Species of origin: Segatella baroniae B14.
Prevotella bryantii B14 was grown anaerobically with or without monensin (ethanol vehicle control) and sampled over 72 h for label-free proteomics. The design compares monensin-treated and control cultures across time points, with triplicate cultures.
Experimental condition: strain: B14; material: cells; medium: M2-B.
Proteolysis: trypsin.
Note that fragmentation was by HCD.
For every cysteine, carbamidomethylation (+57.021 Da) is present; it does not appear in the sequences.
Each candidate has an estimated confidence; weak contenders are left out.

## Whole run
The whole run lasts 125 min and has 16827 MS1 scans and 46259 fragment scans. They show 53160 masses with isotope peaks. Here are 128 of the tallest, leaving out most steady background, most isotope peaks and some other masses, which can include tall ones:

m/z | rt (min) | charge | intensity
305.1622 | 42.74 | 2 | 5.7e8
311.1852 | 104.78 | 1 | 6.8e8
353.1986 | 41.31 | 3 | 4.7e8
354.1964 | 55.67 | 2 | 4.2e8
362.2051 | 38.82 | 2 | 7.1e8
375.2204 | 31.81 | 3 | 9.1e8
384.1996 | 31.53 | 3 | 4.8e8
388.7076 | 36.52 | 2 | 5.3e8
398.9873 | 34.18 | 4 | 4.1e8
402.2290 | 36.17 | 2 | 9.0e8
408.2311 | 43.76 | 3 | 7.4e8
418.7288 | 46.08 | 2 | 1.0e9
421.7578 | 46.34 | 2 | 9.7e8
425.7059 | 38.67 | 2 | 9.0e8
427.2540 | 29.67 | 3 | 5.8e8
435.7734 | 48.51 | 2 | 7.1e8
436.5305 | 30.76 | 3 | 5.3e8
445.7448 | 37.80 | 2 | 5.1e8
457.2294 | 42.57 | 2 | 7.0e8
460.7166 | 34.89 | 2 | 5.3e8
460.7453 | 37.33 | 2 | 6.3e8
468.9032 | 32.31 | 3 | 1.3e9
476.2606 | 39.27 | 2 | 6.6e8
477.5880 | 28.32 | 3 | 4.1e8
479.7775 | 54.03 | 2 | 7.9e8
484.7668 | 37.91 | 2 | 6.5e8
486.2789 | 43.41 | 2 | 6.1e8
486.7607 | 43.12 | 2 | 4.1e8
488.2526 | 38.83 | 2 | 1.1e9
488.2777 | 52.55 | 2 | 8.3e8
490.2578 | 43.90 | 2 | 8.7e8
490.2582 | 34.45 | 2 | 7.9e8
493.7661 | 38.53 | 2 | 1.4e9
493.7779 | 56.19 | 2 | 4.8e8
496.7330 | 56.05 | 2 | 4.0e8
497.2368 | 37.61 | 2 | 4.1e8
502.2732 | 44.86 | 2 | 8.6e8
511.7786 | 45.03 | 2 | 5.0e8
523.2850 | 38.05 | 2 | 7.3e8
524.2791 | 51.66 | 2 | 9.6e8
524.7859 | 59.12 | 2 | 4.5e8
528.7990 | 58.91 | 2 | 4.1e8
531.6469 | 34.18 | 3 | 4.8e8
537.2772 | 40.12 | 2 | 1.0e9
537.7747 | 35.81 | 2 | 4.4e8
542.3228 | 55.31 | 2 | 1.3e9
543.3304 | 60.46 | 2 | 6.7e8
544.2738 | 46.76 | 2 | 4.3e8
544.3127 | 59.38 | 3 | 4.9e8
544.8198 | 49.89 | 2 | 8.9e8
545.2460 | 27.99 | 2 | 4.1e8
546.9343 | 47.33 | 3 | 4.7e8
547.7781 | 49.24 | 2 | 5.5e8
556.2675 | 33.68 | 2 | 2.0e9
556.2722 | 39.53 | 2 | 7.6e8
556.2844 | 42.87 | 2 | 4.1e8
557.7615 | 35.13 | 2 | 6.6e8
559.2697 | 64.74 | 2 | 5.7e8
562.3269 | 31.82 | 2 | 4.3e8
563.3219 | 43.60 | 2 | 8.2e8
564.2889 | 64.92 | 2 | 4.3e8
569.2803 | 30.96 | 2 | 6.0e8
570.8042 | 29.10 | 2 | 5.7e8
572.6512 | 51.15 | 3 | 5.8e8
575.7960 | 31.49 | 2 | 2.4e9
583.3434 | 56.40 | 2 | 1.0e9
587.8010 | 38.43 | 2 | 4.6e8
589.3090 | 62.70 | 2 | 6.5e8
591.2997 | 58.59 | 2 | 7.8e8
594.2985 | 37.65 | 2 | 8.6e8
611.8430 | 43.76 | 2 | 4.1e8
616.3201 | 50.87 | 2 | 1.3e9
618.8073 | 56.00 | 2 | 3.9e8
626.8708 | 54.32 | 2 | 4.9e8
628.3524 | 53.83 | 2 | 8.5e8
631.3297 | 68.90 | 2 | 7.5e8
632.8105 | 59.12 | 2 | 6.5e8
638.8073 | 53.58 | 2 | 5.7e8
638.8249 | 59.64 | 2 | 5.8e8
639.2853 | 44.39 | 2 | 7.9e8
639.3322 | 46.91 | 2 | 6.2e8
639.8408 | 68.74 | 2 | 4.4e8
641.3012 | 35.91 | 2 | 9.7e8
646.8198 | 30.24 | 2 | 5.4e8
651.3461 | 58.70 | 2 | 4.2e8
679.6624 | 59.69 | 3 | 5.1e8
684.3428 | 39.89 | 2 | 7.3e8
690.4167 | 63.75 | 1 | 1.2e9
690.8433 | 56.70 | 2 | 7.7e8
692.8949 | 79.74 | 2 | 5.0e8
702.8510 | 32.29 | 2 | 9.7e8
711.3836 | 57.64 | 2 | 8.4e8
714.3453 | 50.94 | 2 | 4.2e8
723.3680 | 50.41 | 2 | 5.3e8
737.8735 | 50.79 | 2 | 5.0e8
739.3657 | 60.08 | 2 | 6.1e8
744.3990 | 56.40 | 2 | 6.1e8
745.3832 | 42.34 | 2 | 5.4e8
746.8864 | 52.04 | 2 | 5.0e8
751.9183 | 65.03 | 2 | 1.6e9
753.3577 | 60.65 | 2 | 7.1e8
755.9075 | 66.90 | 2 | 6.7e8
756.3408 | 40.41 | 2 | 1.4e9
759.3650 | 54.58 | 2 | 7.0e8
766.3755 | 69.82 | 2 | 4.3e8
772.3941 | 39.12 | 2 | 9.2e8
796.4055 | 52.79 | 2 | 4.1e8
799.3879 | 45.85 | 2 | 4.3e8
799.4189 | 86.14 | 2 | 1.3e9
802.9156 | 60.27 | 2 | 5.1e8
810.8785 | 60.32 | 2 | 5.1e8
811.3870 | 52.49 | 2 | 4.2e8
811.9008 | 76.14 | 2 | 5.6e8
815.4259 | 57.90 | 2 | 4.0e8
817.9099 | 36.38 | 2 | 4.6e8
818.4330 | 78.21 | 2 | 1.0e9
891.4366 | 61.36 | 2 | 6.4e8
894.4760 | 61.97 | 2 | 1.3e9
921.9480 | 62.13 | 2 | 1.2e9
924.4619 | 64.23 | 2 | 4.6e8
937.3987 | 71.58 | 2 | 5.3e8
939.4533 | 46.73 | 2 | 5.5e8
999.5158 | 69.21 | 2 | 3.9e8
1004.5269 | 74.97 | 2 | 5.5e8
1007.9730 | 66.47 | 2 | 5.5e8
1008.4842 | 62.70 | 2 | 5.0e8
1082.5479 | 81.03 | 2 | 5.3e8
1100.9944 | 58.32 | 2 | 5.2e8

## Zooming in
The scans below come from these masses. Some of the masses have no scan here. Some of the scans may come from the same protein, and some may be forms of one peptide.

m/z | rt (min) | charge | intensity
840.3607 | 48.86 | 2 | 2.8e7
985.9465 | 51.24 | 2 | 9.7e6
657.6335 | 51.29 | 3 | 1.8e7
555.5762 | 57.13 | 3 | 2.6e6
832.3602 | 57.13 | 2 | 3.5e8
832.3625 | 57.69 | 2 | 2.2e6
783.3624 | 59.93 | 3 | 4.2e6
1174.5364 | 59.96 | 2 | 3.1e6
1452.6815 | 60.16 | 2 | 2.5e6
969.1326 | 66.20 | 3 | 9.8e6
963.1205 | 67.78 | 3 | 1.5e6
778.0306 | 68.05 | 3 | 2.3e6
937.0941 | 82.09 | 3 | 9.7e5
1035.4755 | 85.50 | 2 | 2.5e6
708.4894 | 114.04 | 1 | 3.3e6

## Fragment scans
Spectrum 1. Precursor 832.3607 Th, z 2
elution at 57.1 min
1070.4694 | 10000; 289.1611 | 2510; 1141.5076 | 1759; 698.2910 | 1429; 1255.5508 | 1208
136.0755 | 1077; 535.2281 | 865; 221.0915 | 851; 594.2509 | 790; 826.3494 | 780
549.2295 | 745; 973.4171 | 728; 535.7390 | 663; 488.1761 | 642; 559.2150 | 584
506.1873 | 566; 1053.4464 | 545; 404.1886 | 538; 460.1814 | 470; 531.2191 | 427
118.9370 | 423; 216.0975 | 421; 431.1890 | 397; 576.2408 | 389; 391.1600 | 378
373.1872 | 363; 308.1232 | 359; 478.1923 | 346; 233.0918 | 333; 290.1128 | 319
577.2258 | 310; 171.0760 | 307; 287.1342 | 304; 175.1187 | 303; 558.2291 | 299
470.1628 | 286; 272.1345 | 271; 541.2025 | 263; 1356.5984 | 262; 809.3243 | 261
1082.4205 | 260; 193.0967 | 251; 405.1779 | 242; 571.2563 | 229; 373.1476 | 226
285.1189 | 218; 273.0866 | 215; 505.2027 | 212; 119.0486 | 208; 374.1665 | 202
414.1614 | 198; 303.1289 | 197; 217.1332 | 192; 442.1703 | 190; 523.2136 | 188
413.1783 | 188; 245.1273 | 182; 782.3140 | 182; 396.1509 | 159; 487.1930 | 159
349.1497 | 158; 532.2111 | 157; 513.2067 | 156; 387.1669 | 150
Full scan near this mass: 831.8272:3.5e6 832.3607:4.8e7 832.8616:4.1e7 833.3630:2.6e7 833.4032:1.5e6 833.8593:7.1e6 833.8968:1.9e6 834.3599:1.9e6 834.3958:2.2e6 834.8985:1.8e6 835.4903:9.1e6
What it could be:
1. YGSTNAPFQYMDNR [99%]
Source protein: Putative lipoprotein (PBR_0365, D8DY16, Segatella baroniae)
Annotated peaks: 136.0755 (imm. Y) | 175.1187 (y1) | 193.0967 (a2) | 216.0975 (int TN) | 217.1332 (int PF-CO) | 221.0915 (b2) | 245.1273 (int PF) | 272.1345 (y2-NH3) | 285.1189 (int STN-H2O) | 287.1342 (int TNA) | 289.1611 (y2) | 290.1128 (b3-H2O) | 303.1289 (int STN) | 308.1232 (b3) | 373.1872 (int PFQ) | 374.1665 (int STNA) | 391.1600 (b4-H2O) | 404.1886 (y3) | 505.2027 (b5-H2O) | 506.1873 (b5-NH3) | 523.2136 (b5) | 535.2281 (y4) | 535.7390 (y8^2) | 571.2563 (y9^2) | 576.2408 (b6-H2O) | 577.2258 (b6-NH3) | 594.2509 (b6) | 698.2910 (y5) | 782.3140 (int PFQYMD) | 809.3243 (y6-NH3) | 826.3494 (y6) | 973.4171 (y7) | 1053.4464 (y8-NH3) | 1070.4694 (y8) | 1141.5076 (y9) | 1255.5508 (y10) | 1356.5984 (y11)

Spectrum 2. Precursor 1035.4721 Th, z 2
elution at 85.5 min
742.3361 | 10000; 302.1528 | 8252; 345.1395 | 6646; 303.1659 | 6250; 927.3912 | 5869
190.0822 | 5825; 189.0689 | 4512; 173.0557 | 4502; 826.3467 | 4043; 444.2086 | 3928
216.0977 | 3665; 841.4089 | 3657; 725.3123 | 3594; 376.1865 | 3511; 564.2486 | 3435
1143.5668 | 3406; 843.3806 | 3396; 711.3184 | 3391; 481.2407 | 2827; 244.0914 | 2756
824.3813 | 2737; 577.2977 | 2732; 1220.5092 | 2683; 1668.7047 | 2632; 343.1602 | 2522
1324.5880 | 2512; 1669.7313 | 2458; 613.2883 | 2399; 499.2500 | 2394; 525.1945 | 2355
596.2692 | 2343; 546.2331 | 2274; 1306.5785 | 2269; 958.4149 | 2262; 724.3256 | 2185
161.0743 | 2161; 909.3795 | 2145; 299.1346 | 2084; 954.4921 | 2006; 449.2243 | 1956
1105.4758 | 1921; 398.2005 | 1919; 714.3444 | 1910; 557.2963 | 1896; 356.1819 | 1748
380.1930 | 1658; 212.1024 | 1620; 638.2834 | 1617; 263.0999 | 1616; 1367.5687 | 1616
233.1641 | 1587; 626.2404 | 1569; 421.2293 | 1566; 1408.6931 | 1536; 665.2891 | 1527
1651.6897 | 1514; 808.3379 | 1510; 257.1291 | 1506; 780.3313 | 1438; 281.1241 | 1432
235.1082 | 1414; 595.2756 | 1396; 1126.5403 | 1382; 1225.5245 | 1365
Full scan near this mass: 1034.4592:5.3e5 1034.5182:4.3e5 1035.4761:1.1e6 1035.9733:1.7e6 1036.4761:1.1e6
What it could be:
1. GMLFDFDTPNSVTNEVLGN [99%]
Source protein: Putative lipoprotein (PBR_0365, D8DY16, Segatella baroniae)
Annotated peaks: 161.0743 (a2) | 173.0557 (y2-NH3) | 189.0689 (b2) | 190.0822 (y2) | 281.1241 (int PNS-H2O) | 299.1346 (int PNS) | 302.1528 (b3) | 303.1659 (y3) | 343.1602 (int NEV) | 345.1395 (int TNE) | 376.1865 (int LFD) | 398.2005 (int PNSV) | 421.2293 (a4) | 444.2086 (int VTNE) | 449.2243 (b4) | 499.2500 (int PNSVT) | 525.1945 (int FDFD) | 546.2331 (b5-H2O) | 564.2486 (b5) | 711.3184 (b6) | 808.3379 (b7-H2O) | 826.3467 (b7) | 909.3795 (b8-H2O) | 927.3912 (b8) | 1126.5403 (y11-NH3) | 1143.5668 (y11) | 1225.5245 (b11) | 1306.5785 (b12-H2O) | 1324.5880 (b12) | 1651.6897 (b15-NH3) | 1668.7047 (b15)

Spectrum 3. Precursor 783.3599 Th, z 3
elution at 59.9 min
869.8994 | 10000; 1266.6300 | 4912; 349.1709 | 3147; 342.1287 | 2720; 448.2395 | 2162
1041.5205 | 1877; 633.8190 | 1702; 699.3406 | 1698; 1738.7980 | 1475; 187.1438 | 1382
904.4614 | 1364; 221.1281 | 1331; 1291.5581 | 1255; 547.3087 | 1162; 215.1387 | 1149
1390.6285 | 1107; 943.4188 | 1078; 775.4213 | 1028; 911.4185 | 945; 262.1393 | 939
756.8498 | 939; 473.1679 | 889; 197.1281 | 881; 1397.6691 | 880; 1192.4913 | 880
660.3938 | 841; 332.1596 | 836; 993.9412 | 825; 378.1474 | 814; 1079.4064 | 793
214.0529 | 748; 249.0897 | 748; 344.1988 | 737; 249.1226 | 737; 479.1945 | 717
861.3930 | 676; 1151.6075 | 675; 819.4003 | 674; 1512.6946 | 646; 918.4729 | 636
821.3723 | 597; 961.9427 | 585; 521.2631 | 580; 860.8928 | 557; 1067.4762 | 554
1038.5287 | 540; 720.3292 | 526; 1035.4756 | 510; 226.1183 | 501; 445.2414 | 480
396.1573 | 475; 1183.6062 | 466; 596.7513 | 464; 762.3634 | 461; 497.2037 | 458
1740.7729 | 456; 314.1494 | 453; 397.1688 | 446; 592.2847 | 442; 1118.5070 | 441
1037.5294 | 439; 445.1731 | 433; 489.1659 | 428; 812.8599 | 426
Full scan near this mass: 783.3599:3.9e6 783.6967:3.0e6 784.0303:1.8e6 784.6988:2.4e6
What it could be:
1. ITFTM[Oxidation]PEDMPQHEDIVVSDK [99%]
Source protein: Putative lipoprotein (PBR_0365, D8DY16, Segatella baroniae)
Annotated peaks: 187.1438 (a2) | 197.1281 (b2-H2O) | 215.1387 (b2) | 221.1281 (int TF-CO) | 226.1183 (int PQ) | 249.0897 (int TM[Oxidation]) | 249.1226 (int TF) | 262.1393 (y2) | 342.1287 (int PED) | 344.1988 (b3-H2O) | 349.1709 (y3) | 378.1474 (int FTM[Oxidation]-H2O) | 396.1573 (int FTM[Oxidation]) | 445.2414 (b4-H2O) | 448.2395 (y4) | 473.1679 (int PEDM) | 489.1659 (int M[Oxidation]PED) | 497.2037 (int TFTM[Oxidation]) | 521.2631 (y9^2) | 547.3087 (y5) | 592.2847 (b5-H2O) | 633.8190 (y11^2) | 660.3938 (y6) | 699.3406 (y12^2) | 720.3292 (int PQHEDI) | 756.8498 (y13^2) | 775.4213 (y7) | 812.8599 (y14-NH3^2) | 821.3723 (y14^2) | 860.8928 (y15-H2O^2) | 861.3930 (y15-NH3^2) | 869.8994 (y15^2) | 904.4614 (y8) | 911.4185 (y16-CH4SO^2) | 943.4188 (y16^2) | 961.9427 (y17-CH4SO^2) | 993.9412 (y17^2) | 1035.4756 (y18-CH4SO^2) | 1041.5205 (y9) | 1067.4762 (y18^2) | 1266.6300 (y11) | 1397.6691 (y12) | 1512.6946 (y13) | 1738.7980 (y15)

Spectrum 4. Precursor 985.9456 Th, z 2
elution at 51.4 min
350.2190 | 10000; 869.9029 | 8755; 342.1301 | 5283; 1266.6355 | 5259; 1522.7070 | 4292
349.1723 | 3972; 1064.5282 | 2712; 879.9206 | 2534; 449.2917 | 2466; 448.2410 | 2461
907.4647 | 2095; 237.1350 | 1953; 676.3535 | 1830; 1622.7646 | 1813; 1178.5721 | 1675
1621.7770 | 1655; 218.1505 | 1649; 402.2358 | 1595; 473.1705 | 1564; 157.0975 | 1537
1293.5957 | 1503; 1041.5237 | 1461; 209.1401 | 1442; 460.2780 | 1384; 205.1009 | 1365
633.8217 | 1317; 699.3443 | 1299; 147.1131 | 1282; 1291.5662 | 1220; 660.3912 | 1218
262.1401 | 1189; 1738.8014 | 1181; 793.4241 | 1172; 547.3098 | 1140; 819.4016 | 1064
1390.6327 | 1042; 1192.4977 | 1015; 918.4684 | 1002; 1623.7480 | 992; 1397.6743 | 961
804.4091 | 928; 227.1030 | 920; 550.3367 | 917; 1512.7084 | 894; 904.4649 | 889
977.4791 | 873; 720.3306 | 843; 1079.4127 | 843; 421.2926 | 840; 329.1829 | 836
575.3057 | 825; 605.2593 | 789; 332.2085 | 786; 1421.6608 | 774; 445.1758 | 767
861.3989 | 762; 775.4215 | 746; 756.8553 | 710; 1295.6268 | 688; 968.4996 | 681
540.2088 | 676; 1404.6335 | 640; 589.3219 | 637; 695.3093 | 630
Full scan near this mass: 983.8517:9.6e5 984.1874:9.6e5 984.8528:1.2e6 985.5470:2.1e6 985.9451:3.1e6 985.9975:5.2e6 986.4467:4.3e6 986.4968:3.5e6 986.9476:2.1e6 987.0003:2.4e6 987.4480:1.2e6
Relative to scan 3, this peptide measures about 377.18 Da lighter. The peaks in common include scan 3's y11, y11^2, y12, y12^2, y13, y13^2, y15 and y15^2.
What it could be:
1. TMPEDMPQHEDIVVSDK [99%]
Source protein: Putative lipoprotein (PBR_0365, D8DY16, Segatella baroniae)
Annotated peaks: 147.1131 (y1) | 205.1009 (a2) | 262.1401 (y2) | 342.1301 (int PED) | 349.1723 (y3) | 448.2410 (y4) | 473.1705 (int MPED) | 547.3098 (y5) | 633.8217 (y11^2) | 660.3912 (y6) | 699.3443 (y12^2) | 720.3306 (int PQHEDI) | 756.8553 (y13^2) | 775.4215 (y7) | 869.9029 (y15^2) | 904.4649 (y8) | 1041.5237 (y9) | 1266.6355 (y11) | 1397.6743 (y12) | 1512.7084 (y13) | 1623.7480 (y14-H2O) | 1738.8014 (y15)

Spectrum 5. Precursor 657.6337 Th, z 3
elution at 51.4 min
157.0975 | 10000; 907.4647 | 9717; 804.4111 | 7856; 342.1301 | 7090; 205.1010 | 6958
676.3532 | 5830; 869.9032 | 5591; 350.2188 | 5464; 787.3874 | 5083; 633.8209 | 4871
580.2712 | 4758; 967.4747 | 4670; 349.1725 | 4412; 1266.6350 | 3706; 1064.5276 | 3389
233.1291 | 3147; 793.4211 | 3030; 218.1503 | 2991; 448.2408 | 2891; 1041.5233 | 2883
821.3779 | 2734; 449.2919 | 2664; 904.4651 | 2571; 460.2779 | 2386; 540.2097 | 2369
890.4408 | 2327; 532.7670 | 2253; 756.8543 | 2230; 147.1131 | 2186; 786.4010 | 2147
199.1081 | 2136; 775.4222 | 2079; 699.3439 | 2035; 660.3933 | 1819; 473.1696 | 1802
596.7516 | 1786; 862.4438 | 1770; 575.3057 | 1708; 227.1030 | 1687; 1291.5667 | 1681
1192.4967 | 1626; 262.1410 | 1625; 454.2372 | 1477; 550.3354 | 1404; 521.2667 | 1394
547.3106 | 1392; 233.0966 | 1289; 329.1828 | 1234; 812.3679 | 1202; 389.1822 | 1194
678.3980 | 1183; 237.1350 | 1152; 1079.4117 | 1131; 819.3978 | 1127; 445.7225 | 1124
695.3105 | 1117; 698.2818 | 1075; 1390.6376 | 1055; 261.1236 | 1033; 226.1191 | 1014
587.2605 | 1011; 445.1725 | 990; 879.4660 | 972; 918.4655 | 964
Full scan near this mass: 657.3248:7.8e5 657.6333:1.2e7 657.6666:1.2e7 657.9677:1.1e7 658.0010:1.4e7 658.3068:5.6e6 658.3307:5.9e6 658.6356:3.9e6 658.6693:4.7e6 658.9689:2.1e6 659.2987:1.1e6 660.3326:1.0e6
The same neutral mass as scan 4, in a different charge state and at about the same time. Shared peaks include scan 4's y7, y8, y9, y11, y11^2, y12^2, y13^2 and y15^2.
What it could be:
1. TMPEDMPQHEDIVVSDK [99%]
Source protein: Putative lipoprotein (PBR_0365, D8DY16, Segatella baroniae)
Annotated peaks: 147.1131 (y1) | 205.1010 (a2) | 233.0966 (b2) | 262.1410 (y2) | 342.1301 (int PED) | 349.1725 (y3) | 448.2408 (y4) | 473.1696 (int MPED) | 521.2667 (y9^2) | 547.3106 (y5) | 580.2712 (y15^3) | 633.8209 (y11^2) | 660.3933 (y6) | 698.2818 (int PEDMPQ) | 699.3439 (y12^2) | 756.8543 (y13^2) | 775.4222 (y7) | 812.3679 (y14-H2O^2) | 821.3779 (y14^2) | 869.9032 (y15^2) | 904.4651 (y8) | 1041.5233 (y9) | 1266.6350 (y11)

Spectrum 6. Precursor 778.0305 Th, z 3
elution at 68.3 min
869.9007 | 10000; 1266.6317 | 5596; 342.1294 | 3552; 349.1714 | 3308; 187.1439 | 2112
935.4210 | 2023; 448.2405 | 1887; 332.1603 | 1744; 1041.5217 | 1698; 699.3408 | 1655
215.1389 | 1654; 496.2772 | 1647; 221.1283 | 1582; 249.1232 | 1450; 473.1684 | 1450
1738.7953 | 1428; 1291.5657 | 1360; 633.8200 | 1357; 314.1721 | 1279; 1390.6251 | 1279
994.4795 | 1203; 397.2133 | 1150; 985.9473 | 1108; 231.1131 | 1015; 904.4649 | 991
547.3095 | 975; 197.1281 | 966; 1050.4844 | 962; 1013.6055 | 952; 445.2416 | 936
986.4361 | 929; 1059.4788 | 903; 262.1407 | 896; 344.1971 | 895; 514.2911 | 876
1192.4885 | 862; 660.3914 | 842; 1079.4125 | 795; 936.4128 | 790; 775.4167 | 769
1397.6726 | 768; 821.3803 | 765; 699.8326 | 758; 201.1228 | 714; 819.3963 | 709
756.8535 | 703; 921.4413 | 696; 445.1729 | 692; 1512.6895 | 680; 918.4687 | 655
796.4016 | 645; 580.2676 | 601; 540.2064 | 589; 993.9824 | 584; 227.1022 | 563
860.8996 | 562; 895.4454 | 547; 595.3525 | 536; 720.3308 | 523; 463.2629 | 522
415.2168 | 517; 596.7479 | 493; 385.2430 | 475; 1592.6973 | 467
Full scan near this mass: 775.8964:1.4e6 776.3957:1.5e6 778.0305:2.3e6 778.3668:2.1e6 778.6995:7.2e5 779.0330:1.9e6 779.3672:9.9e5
Against scan 3, the neutral mass is about 15.99 Da lighter. Recurring here: that scan's y11^2, y12, y12^2, y13, y13^2, y14^2, y15 and y15^2. Shifted by that mass, divided by the ion's charge: that scan's y17^2 to 985.9473, y18^2 to 1059.4788.
What it could be:
1. ITFTMPEDMPQHEDIVVSDK [99%]
Source protein: Putative lipoprotein (PBR_0365, D8DY16, Segatella baroniae)
Annotated peaks: 187.1439 (a2) | 197.1281 (b2-H2O) | 215.1389 (b2) | 221.1283 (int TF-CO) | 227.1022 (int PE) | 231.1131 (int TF-H2O) | 249.1232 (int TF) | 262.1407 (y2) | 342.1294 (int PED) | 344.1971 (b3-H2O) | 349.1714 (y3) | 445.2416 (b4-H2O) | 448.2405 (y4) | 473.1684 (int MPED) | 547.3095 (y5) | 633.8200 (y11^2) | 660.3914 (y6) | 699.3408 (y12^2) | 720.3308 (int PQHEDI) | 756.8535 (y13^2) | 775.4167 (y7) | 821.3803 (y14^2) | 860.8996 (y15-H2O^2) | 869.9007 (y15^2) | 904.4649 (y8) | 935.4210 (b8) | 985.9473 (y17^2) | 1041.5217 (y9) | 1059.4788 (y18^2) | 1266.6317 (y11) | 1291.5657 (b11) | 1397.6726 (y12) | 1512.6895 (y13) | 1738.7953 (y15)

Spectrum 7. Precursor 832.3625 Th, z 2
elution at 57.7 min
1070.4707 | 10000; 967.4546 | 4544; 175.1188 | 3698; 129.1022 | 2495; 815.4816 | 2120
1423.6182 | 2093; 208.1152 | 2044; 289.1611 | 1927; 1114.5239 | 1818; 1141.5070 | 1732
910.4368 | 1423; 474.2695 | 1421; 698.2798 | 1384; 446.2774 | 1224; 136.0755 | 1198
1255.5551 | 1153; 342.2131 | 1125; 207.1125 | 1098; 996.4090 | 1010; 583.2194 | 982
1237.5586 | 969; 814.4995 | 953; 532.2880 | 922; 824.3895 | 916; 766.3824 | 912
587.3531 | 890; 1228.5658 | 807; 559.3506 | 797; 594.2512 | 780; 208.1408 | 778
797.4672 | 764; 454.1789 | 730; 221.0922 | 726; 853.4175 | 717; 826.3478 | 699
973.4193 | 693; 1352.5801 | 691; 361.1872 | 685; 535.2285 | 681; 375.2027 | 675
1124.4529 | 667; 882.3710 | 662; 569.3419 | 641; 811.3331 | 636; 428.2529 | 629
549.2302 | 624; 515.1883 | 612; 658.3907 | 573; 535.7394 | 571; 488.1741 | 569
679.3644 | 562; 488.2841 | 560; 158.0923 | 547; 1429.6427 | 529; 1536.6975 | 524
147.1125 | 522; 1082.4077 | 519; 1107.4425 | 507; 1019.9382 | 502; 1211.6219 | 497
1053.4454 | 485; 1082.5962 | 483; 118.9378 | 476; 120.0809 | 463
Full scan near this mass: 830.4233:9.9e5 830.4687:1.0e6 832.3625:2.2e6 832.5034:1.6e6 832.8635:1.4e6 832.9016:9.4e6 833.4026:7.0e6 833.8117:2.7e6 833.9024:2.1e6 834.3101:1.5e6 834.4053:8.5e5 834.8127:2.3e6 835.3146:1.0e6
Same precursor as scan 1. The peaks in common include that scan's y2, y4, y6, y7, y8, y8^2, y9 and y10.
What it could be:
1. YGSTNAPFQYMDNR [99%]
Source protein: Putative lipoprotein (PBR_0365, D8DY16, Segatella baroniae)
Annotated peaks: 120.0809 (imm. F) | 136.0755 (imm. Y) | 158.0923 (y1-NH3) | 175.1188 (y1) | 221.0922 (b2) | 289.1611 (y2) | 535.2285 (y4) | 535.7394 (y8^2) | 594.2512 (b6) | 826.3478 (y6) | 973.4193 (y7) | 1053.4454 (y8-NH3) | 1070.4707 (y8) | 1141.5070 (y9) | 1255.5551 (y10)

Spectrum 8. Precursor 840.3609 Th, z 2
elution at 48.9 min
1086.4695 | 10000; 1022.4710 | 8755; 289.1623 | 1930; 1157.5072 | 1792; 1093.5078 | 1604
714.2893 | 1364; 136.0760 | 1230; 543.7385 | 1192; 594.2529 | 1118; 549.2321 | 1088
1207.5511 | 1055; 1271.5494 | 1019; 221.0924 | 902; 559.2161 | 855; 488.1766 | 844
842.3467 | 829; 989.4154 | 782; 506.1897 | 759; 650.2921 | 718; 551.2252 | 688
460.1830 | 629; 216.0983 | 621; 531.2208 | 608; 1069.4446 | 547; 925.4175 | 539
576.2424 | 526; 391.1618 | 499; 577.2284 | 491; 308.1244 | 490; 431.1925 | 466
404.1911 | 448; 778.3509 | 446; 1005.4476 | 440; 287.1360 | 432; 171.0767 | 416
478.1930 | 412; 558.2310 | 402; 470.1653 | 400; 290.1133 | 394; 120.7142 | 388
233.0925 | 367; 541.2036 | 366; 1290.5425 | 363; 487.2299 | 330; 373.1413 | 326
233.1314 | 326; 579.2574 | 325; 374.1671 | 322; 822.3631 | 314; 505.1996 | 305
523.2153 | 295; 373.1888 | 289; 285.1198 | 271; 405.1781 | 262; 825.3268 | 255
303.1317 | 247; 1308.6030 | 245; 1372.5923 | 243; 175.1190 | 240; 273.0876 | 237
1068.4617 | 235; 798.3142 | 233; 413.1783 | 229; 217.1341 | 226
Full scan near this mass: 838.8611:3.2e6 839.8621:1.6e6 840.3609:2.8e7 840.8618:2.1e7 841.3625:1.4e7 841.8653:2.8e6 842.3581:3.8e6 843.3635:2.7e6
Relative to scan 7, this peptide measures about 16.00 Da heavier. Shared peaks include scan 7's b2, b6, y1 and y2. Shifted by that mass, divided by the ion's charge: scan 7's y4 to 551.2252, y6 to 842.3467, y7 to 989.4154, y8 to 1086.4695, y8^2 to 543.7385.
What it could be:
1. YGSTNAPFQYM[Oxidation]DNR [99%]
Source protein: Putative lipoprotein (PBR_0365, D8DY16, Segatella baroniae)
Annotated peaks: 136.0760 (imm. Y) | 175.1190 (y1) | 216.0983 (int TN) | 221.0924 (b2) | 285.1198 (int STN-H2O) | 287.1360 (int TNA) | 289.1623 (y2) | 290.1133 (b3-H2O) | 303.1317 (int STN) | 308.1244 (b3) | 373.1888 (int PFQ) | 374.1671 (int STNA) | 391.1618 (b4-H2O) | 404.1911 (y3) | 487.2299 (y4-CH4SO) | 505.1996 (b5-H2O) | 506.1897 (b5-NH3) | 523.2153 (b5) | 543.7385 (y8^2) | 551.2252 (y4) | 576.2424 (b6-H2O) | 577.2284 (b6-NH3) | 579.2574 (y9^2) | 594.2529 (b6) | 650.2921 (y5-CH4SO) | 714.2893 (y5) | 778.3509 (y6-CH4SO) | 798.3142 (int PFQYM[Oxidation]D) | 825.3268 (y6-NH3) | 842.3467 (y6) | 925.4175 (y7-CH4SO) | 989.4154 (y7) | 1022.4710 (y8-CH4SO) | 1068.4617 (y8-H2O) | 1069.4446 (y8-NH3) | 1086.4695 (y8) | 1093.5078 (y9-CH4SO) | 1157.5072 (y9) | 1207.5511 (y10-CH4SO) | 1271.5494 (y10) | 1308.6030 (y11-CH4SO) | 1372.5923 (y11)

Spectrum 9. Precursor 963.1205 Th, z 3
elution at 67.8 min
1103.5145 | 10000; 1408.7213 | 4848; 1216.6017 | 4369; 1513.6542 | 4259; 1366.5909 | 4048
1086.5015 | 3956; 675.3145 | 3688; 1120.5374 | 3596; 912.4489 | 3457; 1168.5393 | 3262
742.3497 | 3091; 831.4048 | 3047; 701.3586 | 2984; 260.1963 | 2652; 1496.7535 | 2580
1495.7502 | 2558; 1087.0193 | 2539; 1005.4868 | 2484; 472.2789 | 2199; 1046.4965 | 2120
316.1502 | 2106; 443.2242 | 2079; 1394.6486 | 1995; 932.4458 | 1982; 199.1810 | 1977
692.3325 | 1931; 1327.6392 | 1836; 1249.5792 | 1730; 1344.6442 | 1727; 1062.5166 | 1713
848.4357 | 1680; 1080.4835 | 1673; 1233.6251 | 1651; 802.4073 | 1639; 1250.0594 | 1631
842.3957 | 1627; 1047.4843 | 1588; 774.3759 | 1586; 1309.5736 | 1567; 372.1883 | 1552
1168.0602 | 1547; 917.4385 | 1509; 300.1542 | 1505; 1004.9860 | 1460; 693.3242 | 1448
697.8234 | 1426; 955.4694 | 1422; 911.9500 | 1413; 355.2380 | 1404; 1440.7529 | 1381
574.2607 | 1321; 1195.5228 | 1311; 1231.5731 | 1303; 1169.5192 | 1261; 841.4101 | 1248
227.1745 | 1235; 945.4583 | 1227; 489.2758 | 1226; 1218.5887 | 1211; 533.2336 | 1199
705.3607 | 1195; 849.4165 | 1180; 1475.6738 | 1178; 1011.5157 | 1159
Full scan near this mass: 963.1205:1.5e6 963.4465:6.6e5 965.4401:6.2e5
What it could be:
1. IIQSDDTSLSGNYMQIGNTGVTMAANGK at M+1 [75%]
2. IIQSDDTSLSGNYMQ[Deamidated]IGNTGVTMAANGK [15%]
Source protein: Putative lipoprotein (PBR_0365, D8DY16, Segatella baroniae)
Annotated peaks, taking the likeliest candidate: 199.1810 (a2) | 227.1745 (b2) | 355.2380 (b3) | 372.1883 (y4-NH3) | 443.2242 (y5-NH3) | 574.2607 (y6-NH3) | 675.3145 (y7-NH3) | 692.3325 (y7) | 774.3759 (y8-NH3) | 831.4048 (y9-NH3) | 842.3957 (b8-H2O) | 848.4357 (y9) | 932.4458 (y10-NH3) | 955.4694 (b9-H2O) | 1004.9860 (y20-H2O^2) | 1005.4868 (y20-NH3^2) | 1046.4965 (y11-NH3) | 1103.5145 (y12-NH3) | 1120.5374 (y12) | 1216.6017 (y13-NH3) | 1231.5731 (b12) | 1233.6251 (y13) | 1344.6442 (y14-NH3) | 1394.6486 (b13) | 1475.6738 (y15-NH3)

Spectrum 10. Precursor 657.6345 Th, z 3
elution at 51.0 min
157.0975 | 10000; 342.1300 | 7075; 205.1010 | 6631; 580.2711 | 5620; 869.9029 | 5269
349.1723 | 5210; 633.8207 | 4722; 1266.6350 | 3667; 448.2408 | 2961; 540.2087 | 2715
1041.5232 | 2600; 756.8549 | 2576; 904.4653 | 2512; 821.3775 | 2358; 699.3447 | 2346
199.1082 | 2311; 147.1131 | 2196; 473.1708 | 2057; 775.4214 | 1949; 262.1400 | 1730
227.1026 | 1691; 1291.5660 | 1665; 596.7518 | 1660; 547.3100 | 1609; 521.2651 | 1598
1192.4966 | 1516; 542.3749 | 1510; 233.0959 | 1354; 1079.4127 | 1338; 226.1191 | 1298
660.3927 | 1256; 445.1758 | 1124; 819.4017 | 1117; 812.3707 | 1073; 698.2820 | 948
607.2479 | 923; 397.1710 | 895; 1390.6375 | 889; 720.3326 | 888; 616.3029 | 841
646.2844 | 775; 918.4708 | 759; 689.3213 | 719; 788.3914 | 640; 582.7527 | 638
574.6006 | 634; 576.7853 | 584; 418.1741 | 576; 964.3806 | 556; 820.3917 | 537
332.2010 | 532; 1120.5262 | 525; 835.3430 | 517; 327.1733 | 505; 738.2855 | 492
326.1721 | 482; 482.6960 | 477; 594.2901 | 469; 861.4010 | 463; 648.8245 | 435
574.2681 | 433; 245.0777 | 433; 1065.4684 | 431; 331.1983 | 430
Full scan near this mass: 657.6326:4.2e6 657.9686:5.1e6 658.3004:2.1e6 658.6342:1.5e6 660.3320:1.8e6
Same precursor as scan 5 and at about the same time. The peaks in common include that scan's y9^2, y11, y11^2, y12^2, y13^2, y14^2, y15^2 and y15^3.
What it could be:
1. TMPEDMPQHEDIVVSDK [99%]
Source protein: Putative lipoprotein (PBR_0365, D8DY16, Segatella baroniae)
Annotated peaks: 147.1131 (y1) | 199.1082 (int PE-CO) | 205.1010 (a2) | 226.1191 (int PQ) | 227.1026 (int PE) | 233.0959 (b2) | 245.0777 (int ED) | 262.1400 (y2) | 342.1300 (int PED) | 349.1723 (y3) | 448.2408 (y4) | 473.1708 (int MPED) | 521.2651 (y9^2) | 547.3100 (y5) | 576.7853 (y10-NH3^2) | 580.2711 (y15^3) | 607.2479 (int PQHED) | 633.8207 (y11^2) | 660.3927 (y6) | 698.2820 (int PEDMPQ) | 699.3447 (y12^2) | 720.3326 (int PQHEDI) | 756.8549 (y13^2) | 775.4214 (y7) | 812.3707 (y14-H2O^2) | 821.3775 (y14^2) | 869.9029 (y15^2) | 904.4653 (y8) | 1041.5232 (y9) | 1266.6350 (y11)

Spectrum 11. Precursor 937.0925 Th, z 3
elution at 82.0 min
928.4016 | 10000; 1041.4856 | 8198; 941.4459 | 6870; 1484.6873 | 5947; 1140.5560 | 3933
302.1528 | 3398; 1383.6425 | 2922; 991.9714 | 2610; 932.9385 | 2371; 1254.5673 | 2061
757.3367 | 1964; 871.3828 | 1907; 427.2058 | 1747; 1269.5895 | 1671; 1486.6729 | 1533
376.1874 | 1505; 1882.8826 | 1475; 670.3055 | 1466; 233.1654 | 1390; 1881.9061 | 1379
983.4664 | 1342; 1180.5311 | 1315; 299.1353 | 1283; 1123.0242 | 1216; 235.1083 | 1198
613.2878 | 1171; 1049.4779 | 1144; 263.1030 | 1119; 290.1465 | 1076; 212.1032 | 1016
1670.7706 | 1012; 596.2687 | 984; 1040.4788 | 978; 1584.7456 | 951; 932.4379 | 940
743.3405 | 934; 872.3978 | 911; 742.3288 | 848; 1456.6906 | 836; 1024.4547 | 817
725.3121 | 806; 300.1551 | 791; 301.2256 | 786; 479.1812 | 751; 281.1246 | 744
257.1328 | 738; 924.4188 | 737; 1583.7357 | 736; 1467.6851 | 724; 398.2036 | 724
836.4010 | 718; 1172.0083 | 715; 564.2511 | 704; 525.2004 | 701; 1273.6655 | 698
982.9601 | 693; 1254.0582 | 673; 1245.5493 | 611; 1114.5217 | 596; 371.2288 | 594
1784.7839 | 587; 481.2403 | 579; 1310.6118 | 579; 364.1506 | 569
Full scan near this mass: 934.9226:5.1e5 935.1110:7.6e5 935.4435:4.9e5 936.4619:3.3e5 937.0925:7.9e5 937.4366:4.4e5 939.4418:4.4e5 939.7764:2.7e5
What it could be:
1. GMLFDFDTPNSVTNEVLGNSGWHDR at M+1 [99%]
Source protein: Putative lipoprotein (PBR_0365, D8DY16, Segatella baroniae)
Annotated peaks: 212.1032 (int PN) | 235.1083 (int FD-CO) | 263.1030 (int FD) | 281.1246 (int PNS-H2O) | 290.1465 (y2) | 299.1353 (int PNS) | 302.1528 (b3) | 364.1506 (int FDT) | 376.1874 (int LFD) | 398.2036 (int PNSV) | 427.2058 (y3) | 479.1812 (int DFDT) | 525.2004 (int FDFD) | 564.2511 (b5) | 613.2878 (y4) | 670.3055 (y5) | 757.3367 (y6) | 871.3828 (y7) | 928.4016 (y8) | 932.4379 (y17-H2O^2) | 932.9385 (y17-NH3^2) | 941.4459 (y17^2) | 982.9601 (y18-H2O^2) | 983.4664 (y18-NH3^2) | 991.9714 (y18^2) | 1024.4547 (b9) | 1040.4788 (y19-H2O^2) | 1041.4856 (y9) | 1049.4779 (y19^2) | 1123.0242 (y20^2) | 1140.5560 (y10) | 1172.0083 (y21-NH3^2) | 1180.5311 (y21^2) | 1245.5493 (y22-NH3^2) | 1254.0582 (y22^2) | 1254.5673 (y22^2 iso1) | 1269.5895 (y11) | 1310.6118 (y23^2) | 1383.6425 (y12) | 1484.6873 (y13) | 1670.7706 (y15) | 1881.9061 (y17)

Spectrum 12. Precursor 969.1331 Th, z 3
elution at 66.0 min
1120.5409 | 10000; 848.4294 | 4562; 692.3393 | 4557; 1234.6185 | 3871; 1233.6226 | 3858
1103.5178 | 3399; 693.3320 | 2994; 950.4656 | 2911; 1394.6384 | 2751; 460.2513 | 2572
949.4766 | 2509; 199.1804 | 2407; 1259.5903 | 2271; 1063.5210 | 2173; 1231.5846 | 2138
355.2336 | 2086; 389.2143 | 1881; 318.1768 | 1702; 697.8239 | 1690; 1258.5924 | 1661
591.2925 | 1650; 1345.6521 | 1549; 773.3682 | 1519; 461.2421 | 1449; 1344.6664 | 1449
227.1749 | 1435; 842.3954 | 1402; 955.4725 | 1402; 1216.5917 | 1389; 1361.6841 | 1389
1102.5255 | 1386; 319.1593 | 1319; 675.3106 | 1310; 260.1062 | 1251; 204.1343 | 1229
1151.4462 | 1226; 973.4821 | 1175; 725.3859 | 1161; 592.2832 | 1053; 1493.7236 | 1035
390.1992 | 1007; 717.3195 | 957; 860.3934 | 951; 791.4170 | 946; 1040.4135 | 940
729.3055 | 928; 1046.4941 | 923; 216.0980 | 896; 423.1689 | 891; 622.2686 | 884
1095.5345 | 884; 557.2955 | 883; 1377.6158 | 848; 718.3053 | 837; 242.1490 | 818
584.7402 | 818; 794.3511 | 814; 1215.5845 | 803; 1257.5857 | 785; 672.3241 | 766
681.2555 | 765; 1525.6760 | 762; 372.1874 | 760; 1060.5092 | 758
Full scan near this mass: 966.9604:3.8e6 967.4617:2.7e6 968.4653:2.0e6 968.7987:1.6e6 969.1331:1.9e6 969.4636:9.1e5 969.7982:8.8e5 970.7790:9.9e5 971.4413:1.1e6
What it could be:
1. IIQSDDTSLSGNYM[Oxidation]QIGNTGVTMAANGK at M+3 [90%]
Source protein: Putative lipoprotein (PBR_0365, D8DY16, Segatella baroniae)
Annotated peaks: 199.1804 (a2) | 204.1343 (y2) | 216.0980 (int QS) | 227.1749 (b2) | 242.1490 (int IQ) | 318.1768 (y3) | 355.2336 (b3) | 372.1874 (y4-NH3) | 389.2143 (y4) | 460.2513 (y5) | 557.2955 (b5) | 591.2925 (y6) | 672.3241 (b6) | 675.3106 (y7-NH3) | 692.3393 (y7) | 773.3682 (b7) | 842.3954 (b8-H2O) | 848.4294 (y9) | 860.3934 (b8) | 949.4766 (y10) | 955.4725 (b9-H2O) | 973.4821 (b9) | 1046.4941 (y11-NH3) | 1060.5092 (b10) | 1063.5210 (y11) | 1102.5255 (y12-H2O) | 1103.5178 (y12-NH3) | 1120.5409 (y12) | 1216.5917 (y13-NH3) | 1231.5846 (b12) | 1233.6226 (y13) | 1234.6185 (y13 iso1) | 1344.6664 (y14-NH3) | 1361.6841 (y14) | 1377.6158 (b13-NH3) | 1394.6384 (b13)

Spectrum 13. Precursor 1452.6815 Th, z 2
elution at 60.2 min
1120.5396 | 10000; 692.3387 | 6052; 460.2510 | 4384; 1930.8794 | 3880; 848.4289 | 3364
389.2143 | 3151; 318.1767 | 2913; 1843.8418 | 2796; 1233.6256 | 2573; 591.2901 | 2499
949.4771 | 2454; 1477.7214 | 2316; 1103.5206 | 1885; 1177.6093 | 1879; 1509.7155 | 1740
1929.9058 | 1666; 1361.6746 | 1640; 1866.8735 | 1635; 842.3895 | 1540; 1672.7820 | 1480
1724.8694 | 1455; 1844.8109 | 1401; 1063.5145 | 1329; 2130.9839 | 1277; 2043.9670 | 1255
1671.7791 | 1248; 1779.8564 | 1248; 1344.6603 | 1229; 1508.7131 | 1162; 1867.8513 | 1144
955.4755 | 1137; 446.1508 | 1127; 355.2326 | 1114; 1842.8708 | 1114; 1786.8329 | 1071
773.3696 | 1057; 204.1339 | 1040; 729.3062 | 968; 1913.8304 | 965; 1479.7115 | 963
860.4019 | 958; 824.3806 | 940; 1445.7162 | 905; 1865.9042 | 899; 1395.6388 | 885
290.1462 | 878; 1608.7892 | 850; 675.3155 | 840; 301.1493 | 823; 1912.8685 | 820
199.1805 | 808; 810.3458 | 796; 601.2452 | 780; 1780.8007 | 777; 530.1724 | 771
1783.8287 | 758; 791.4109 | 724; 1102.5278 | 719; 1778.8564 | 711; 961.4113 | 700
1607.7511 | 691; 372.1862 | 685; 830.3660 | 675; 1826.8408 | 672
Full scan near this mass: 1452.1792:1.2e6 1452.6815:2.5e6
What it could be:
1. IIQSDDTSLSGN[Deamidated]YM[Oxidation]QIGNTGVTMAANGK at M+1 [90%]
Source protein: Putative lipoprotein (PBR_0365, D8DY16, Segatella baroniae)
Annotated peaks: 199.1805 (a2) | 204.1339 (y2) | 301.1493 (y3-NH3) | 318.1767 (y3) | 355.2326 (b3) | 372.1862 (y4-NH3) | 389.2143 (y4) | 446.1508 (int QSDD) | 460.2510 (y5) | 591.2901 (y6) | 675.3155 (y7-NH3) | 692.3387 (y7) | 773.3696 (b7) | 791.4109 (y8) | 842.3895 (b8-H2O) | 848.4289 (y9) | 860.4019 (b8) | 949.4771 (y10) | 955.4755 (b9-H2O) | 1063.5145 (y11) | 1102.5278 (y12-H2O) | 1103.5206 (y12-NH3) | 1120.5396 (y12) | 1233.6256 (y13) | 1344.6603 (y14-NH3) | 1361.6746 (y14) | 1395.6388 (b13) | 1508.7131 (y15) | 1509.7155 (y15 iso1) | 1671.7791 (y16) | 1672.7820 (y16 iso1) | 1783.8287 (b16) | 1786.8329 (y17) | 1843.8418 (y18) | 1866.8735 (y19-CH4SO) | 1912.8685 (y19-H2O) | 1913.8304 (y19-NH3) | 1930.8794 (y19) | 2043.9670 (y20) | 2130.9839 (y21)

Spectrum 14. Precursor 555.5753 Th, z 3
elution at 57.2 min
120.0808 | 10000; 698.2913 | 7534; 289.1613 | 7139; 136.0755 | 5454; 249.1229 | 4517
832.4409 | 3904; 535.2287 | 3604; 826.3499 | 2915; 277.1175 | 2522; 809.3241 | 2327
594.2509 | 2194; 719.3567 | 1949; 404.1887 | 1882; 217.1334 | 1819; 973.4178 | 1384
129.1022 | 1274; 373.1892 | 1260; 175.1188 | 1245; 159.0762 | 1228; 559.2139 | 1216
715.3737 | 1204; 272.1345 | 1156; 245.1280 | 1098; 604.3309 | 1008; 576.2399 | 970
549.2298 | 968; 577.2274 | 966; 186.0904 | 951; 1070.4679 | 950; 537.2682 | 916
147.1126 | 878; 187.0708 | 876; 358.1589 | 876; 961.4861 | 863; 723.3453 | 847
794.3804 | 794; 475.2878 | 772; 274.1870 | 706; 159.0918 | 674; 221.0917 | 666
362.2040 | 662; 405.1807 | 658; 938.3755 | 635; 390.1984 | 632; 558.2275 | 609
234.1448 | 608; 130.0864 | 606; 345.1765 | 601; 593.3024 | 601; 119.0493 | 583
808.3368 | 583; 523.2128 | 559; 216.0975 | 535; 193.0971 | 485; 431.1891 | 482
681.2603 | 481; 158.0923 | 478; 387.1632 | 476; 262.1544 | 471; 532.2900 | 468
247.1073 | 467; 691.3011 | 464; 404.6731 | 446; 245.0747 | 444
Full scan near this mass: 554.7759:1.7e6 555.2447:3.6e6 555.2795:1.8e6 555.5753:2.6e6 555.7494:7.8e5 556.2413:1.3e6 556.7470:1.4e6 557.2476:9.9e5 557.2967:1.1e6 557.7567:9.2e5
What it could be:
1. YGSTNAPFQYMDNR at M+1 [99%]
Source protein: Putative lipoprotein (PBR_0365, D8DY16, Segatella baroniae)
Annotated peaks: 120.0808 (imm. F) | 136.0755 (imm. Y) | 158.0923 (y1-NH3) | 175.1188 (y1) | 193.0971 (a2) | 216.0975 (int TN) | 217.1334 (int PF-CO) | 221.0917 (b2) | 245.1280 (int PF) | 272.1345 (y2-NH3) | 289.1613 (y2) | 373.1892 (int PFQ) | 387.1632 (y3-NH3) | 404.1887 (y3) | 404.6731 (y6-H2O^2) | 523.2128 (b5) | 535.2287 (y4) | 576.2399 (b6-H2O) | 577.2274 (b6-NH3) | 594.2509 (b6) | 681.2603 (y5-NH3) | 691.3011 (b7) | 698.2913 (y5) | 808.3368 (y6-H2O) | 809.3241 (y6-NH3) | 826.3499 (y6) | 973.4178 (y7) | 1070.4679 (y8)

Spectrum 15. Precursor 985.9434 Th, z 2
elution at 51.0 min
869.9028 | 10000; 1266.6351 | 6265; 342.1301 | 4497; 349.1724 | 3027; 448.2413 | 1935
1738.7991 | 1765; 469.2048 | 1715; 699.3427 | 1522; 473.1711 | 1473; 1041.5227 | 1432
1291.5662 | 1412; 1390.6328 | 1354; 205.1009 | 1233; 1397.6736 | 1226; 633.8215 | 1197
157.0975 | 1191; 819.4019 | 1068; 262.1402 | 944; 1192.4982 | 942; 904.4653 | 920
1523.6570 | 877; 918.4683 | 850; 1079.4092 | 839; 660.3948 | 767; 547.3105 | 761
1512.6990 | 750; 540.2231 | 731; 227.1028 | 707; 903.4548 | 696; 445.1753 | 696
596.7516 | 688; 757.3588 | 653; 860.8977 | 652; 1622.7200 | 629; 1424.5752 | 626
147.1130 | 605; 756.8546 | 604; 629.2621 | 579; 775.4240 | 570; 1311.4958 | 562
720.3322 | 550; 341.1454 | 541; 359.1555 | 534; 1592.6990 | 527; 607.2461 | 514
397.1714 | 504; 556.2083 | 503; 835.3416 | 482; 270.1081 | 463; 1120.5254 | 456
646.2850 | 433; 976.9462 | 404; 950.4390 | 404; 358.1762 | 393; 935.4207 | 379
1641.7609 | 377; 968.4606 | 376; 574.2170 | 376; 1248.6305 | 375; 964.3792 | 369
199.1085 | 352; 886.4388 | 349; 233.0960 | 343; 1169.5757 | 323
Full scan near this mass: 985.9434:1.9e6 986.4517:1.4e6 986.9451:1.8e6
The same precursor as scan 4 and at about the same time. Shared peaks include that scan's y11, y11^2, y12, y12^2, y13, y13^2, y15 and y15^2.
What it could be:
1. TMPEDMPQHEDIVVSDK [99%]
Source protein: Putative lipoprotein (PBR_0365, D8DY16, Segatella baroniae)
Annotated peaks: 147.1130 (y1) | 199.1085 (int PE-CO) | 205.1009 (a2) | 227.1028 (int PE) | 233.0960 (b2) | 262.1402 (y2) | 342.1301 (int PED) | 349.1724 (y3) | 448.2413 (y4) | 473.1711 (int MPED) | 547.3105 (y5) | 556.2083 (b5-H2O) | 574.2170 (b5) | 607.2461 (int PQHED) | 633.8215 (y11^2) | 660.3948 (y6) | 699.3427 (y12^2) | 720.3322 (int PQHEDI) | 756.8546 (y13^2) | 757.3588 (y13^2 iso1) | 775.4240 (y7) | 860.8977 (y15-H2O^2) | 869.9028 (y15^2) | 904.4653 (y8) | 935.4207 (y16^2) | 976.9462 (precursor-H2O^2) | 1041.5227 (y9) | 1169.5757 (y10) | 1248.6305 (y11-H2O) | 1266.6351 (y11) | 1311.4958 (b11) | 1397.6736 (y12) | 1424.5752 (b12) | 1512.6990 (y13) | 1523.6570 (b13) | 1622.7200 (b14) | 1738.7991 (y15)

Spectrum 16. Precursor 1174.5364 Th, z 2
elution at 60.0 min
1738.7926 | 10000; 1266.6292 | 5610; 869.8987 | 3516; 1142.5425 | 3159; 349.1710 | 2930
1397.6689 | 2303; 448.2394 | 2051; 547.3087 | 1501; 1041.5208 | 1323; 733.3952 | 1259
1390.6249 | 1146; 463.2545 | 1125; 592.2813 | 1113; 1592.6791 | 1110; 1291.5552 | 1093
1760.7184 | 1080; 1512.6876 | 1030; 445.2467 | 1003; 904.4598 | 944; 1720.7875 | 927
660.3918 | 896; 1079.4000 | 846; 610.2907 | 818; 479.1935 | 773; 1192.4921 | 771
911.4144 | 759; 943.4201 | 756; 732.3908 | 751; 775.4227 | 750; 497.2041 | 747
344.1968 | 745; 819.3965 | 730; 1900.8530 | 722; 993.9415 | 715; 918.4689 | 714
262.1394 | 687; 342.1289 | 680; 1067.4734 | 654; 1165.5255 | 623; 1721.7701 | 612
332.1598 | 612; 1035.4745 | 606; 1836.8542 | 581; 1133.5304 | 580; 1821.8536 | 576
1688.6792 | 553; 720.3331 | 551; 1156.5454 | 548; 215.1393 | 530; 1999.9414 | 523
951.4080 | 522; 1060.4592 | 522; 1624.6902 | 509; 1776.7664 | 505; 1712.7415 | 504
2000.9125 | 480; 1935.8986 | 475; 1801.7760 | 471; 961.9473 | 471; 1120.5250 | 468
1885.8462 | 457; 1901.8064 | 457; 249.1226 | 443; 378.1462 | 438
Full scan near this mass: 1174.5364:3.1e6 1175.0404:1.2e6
The same neutral mass as scan 3, at another charge and at about the same time. The peaks in common include scan 3's y11, y12, y13, y15, y15^2, y16^2, y17^2 and y18^2.
What it could be:
1. ITFTM[Oxidation]PEDMPQHEDIVVSDK [99%]
Source protein: Putative lipoprotein (PBR_0365, D8DY16, Segatella baroniae)
Annotated peaks: 215.1393 (b2) | 249.1226 (int TF) | 262.1394 (y2) | 342.1289 (int PED) | 344.1968 (b3-H2O) | 349.1710 (y3) | 445.2467 (b4-H2O) | 448.2394 (y4) | 463.2545 (b4) | 497.2041 (int TFTM[Oxidation]) | 547.3087 (y5) | 592.2813 (b5-H2O) | 610.2907 (b5) | 660.3918 (y6) | 720.3331 (int PQHEDI) | 775.4227 (y7) | 869.8987 (y15^2) | 904.4598 (y8) | 911.4144 (y16-CH4SO^2) | 943.4201 (y16^2) | 951.4080 (b8) | 961.9473 (y17-CH4SO^2) | 993.9415 (y17^2) | 1035.4745 (y18-CH4SO^2) | 1041.5208 (y9) | 1067.4734 (y18^2) | 1142.5425 (precursor-CH4SO^2) | 1165.5255 (precursor-H2O^2) | 1266.6292 (y11) | 1397.6689 (y12) | 1512.6876 (y13) | 1624.6902 (b14-CH4SO) | 1688.6792 (b14) | 1720.7875 (y15-H2O) | 1721.7701 (y15-NH3) | 1738.7926 (y15) | 1801.7760 (b15) | 1836.8542 (b16-CH4SO) | 1885.8462 (y16) | 1900.8530 (b16)

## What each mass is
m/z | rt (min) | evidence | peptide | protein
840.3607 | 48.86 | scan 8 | YGSTNAPFQYM[Oxidation]DNR | Putative lipoprotein (D8DY16)
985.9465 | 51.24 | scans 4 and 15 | TMPEDMPQHEDIVVSDK | Putative lipoprotein (D8DY16)
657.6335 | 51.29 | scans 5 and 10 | TMPEDMPQHEDIVVSDK | Putative lipoprotein (D8DY16)
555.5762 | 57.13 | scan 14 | YGSTNAPFQYMDNR at M+1 | Putative lipoprotein (D8DY16)
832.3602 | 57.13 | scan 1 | YGSTNAPFQYMDNR | Putative lipoprotein (D8DY16)
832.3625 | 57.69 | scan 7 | YGSTNAPFQYMDNR | Putative lipoprotein (D8DY16)
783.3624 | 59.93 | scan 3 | ITFTM[Oxidation]PEDMPQHEDIVVSDK | Putative lipoprotein (D8DY16)
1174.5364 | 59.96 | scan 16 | ITFTM[Oxidation]PEDMPQHEDIVVSDK | Putative lipoprotein (D8DY16)
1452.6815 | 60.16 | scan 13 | IIQSDDTSLSGN[Deamidated]YM[Oxidation]QIGNTGVTMAANGK at M+1 | Putative lipoprotein (D8DY16)
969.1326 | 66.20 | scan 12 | IIQSDDTSLSGNYM[Oxidation]QIGNTGVTMAANGK at M+3 | Putative lipoprotein (D8DY16)
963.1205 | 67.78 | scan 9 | IIQSDDTSLSGNYMQIGNTGVTMAANGK at M+1 (uncertain) | Putative lipoprotein (D8DY16)
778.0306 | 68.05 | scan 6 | ITFTMPEDMPQHEDIVVSDK | Putative lipoprotein (D8DY16)
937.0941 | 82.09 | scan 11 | GMLFDFDTPNSVTNEVLGNSGWHDR at M+1 | Putative lipoprotein (D8DY16)
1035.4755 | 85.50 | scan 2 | GMLFDFDTPNSVTNEVLGN | Putative lipoprotein (D8DY16)
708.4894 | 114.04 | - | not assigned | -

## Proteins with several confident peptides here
- Scans 1, 2, 3, 4, 5, 6, 7, 8, 9, 10, 11, 12, 13, 14, 15 and 16: 6 peptides of Putative lipoprotein (PBR_0365, D8DY16, Segatella baroniae). These scans cover residues 187-273 of its 460 residues.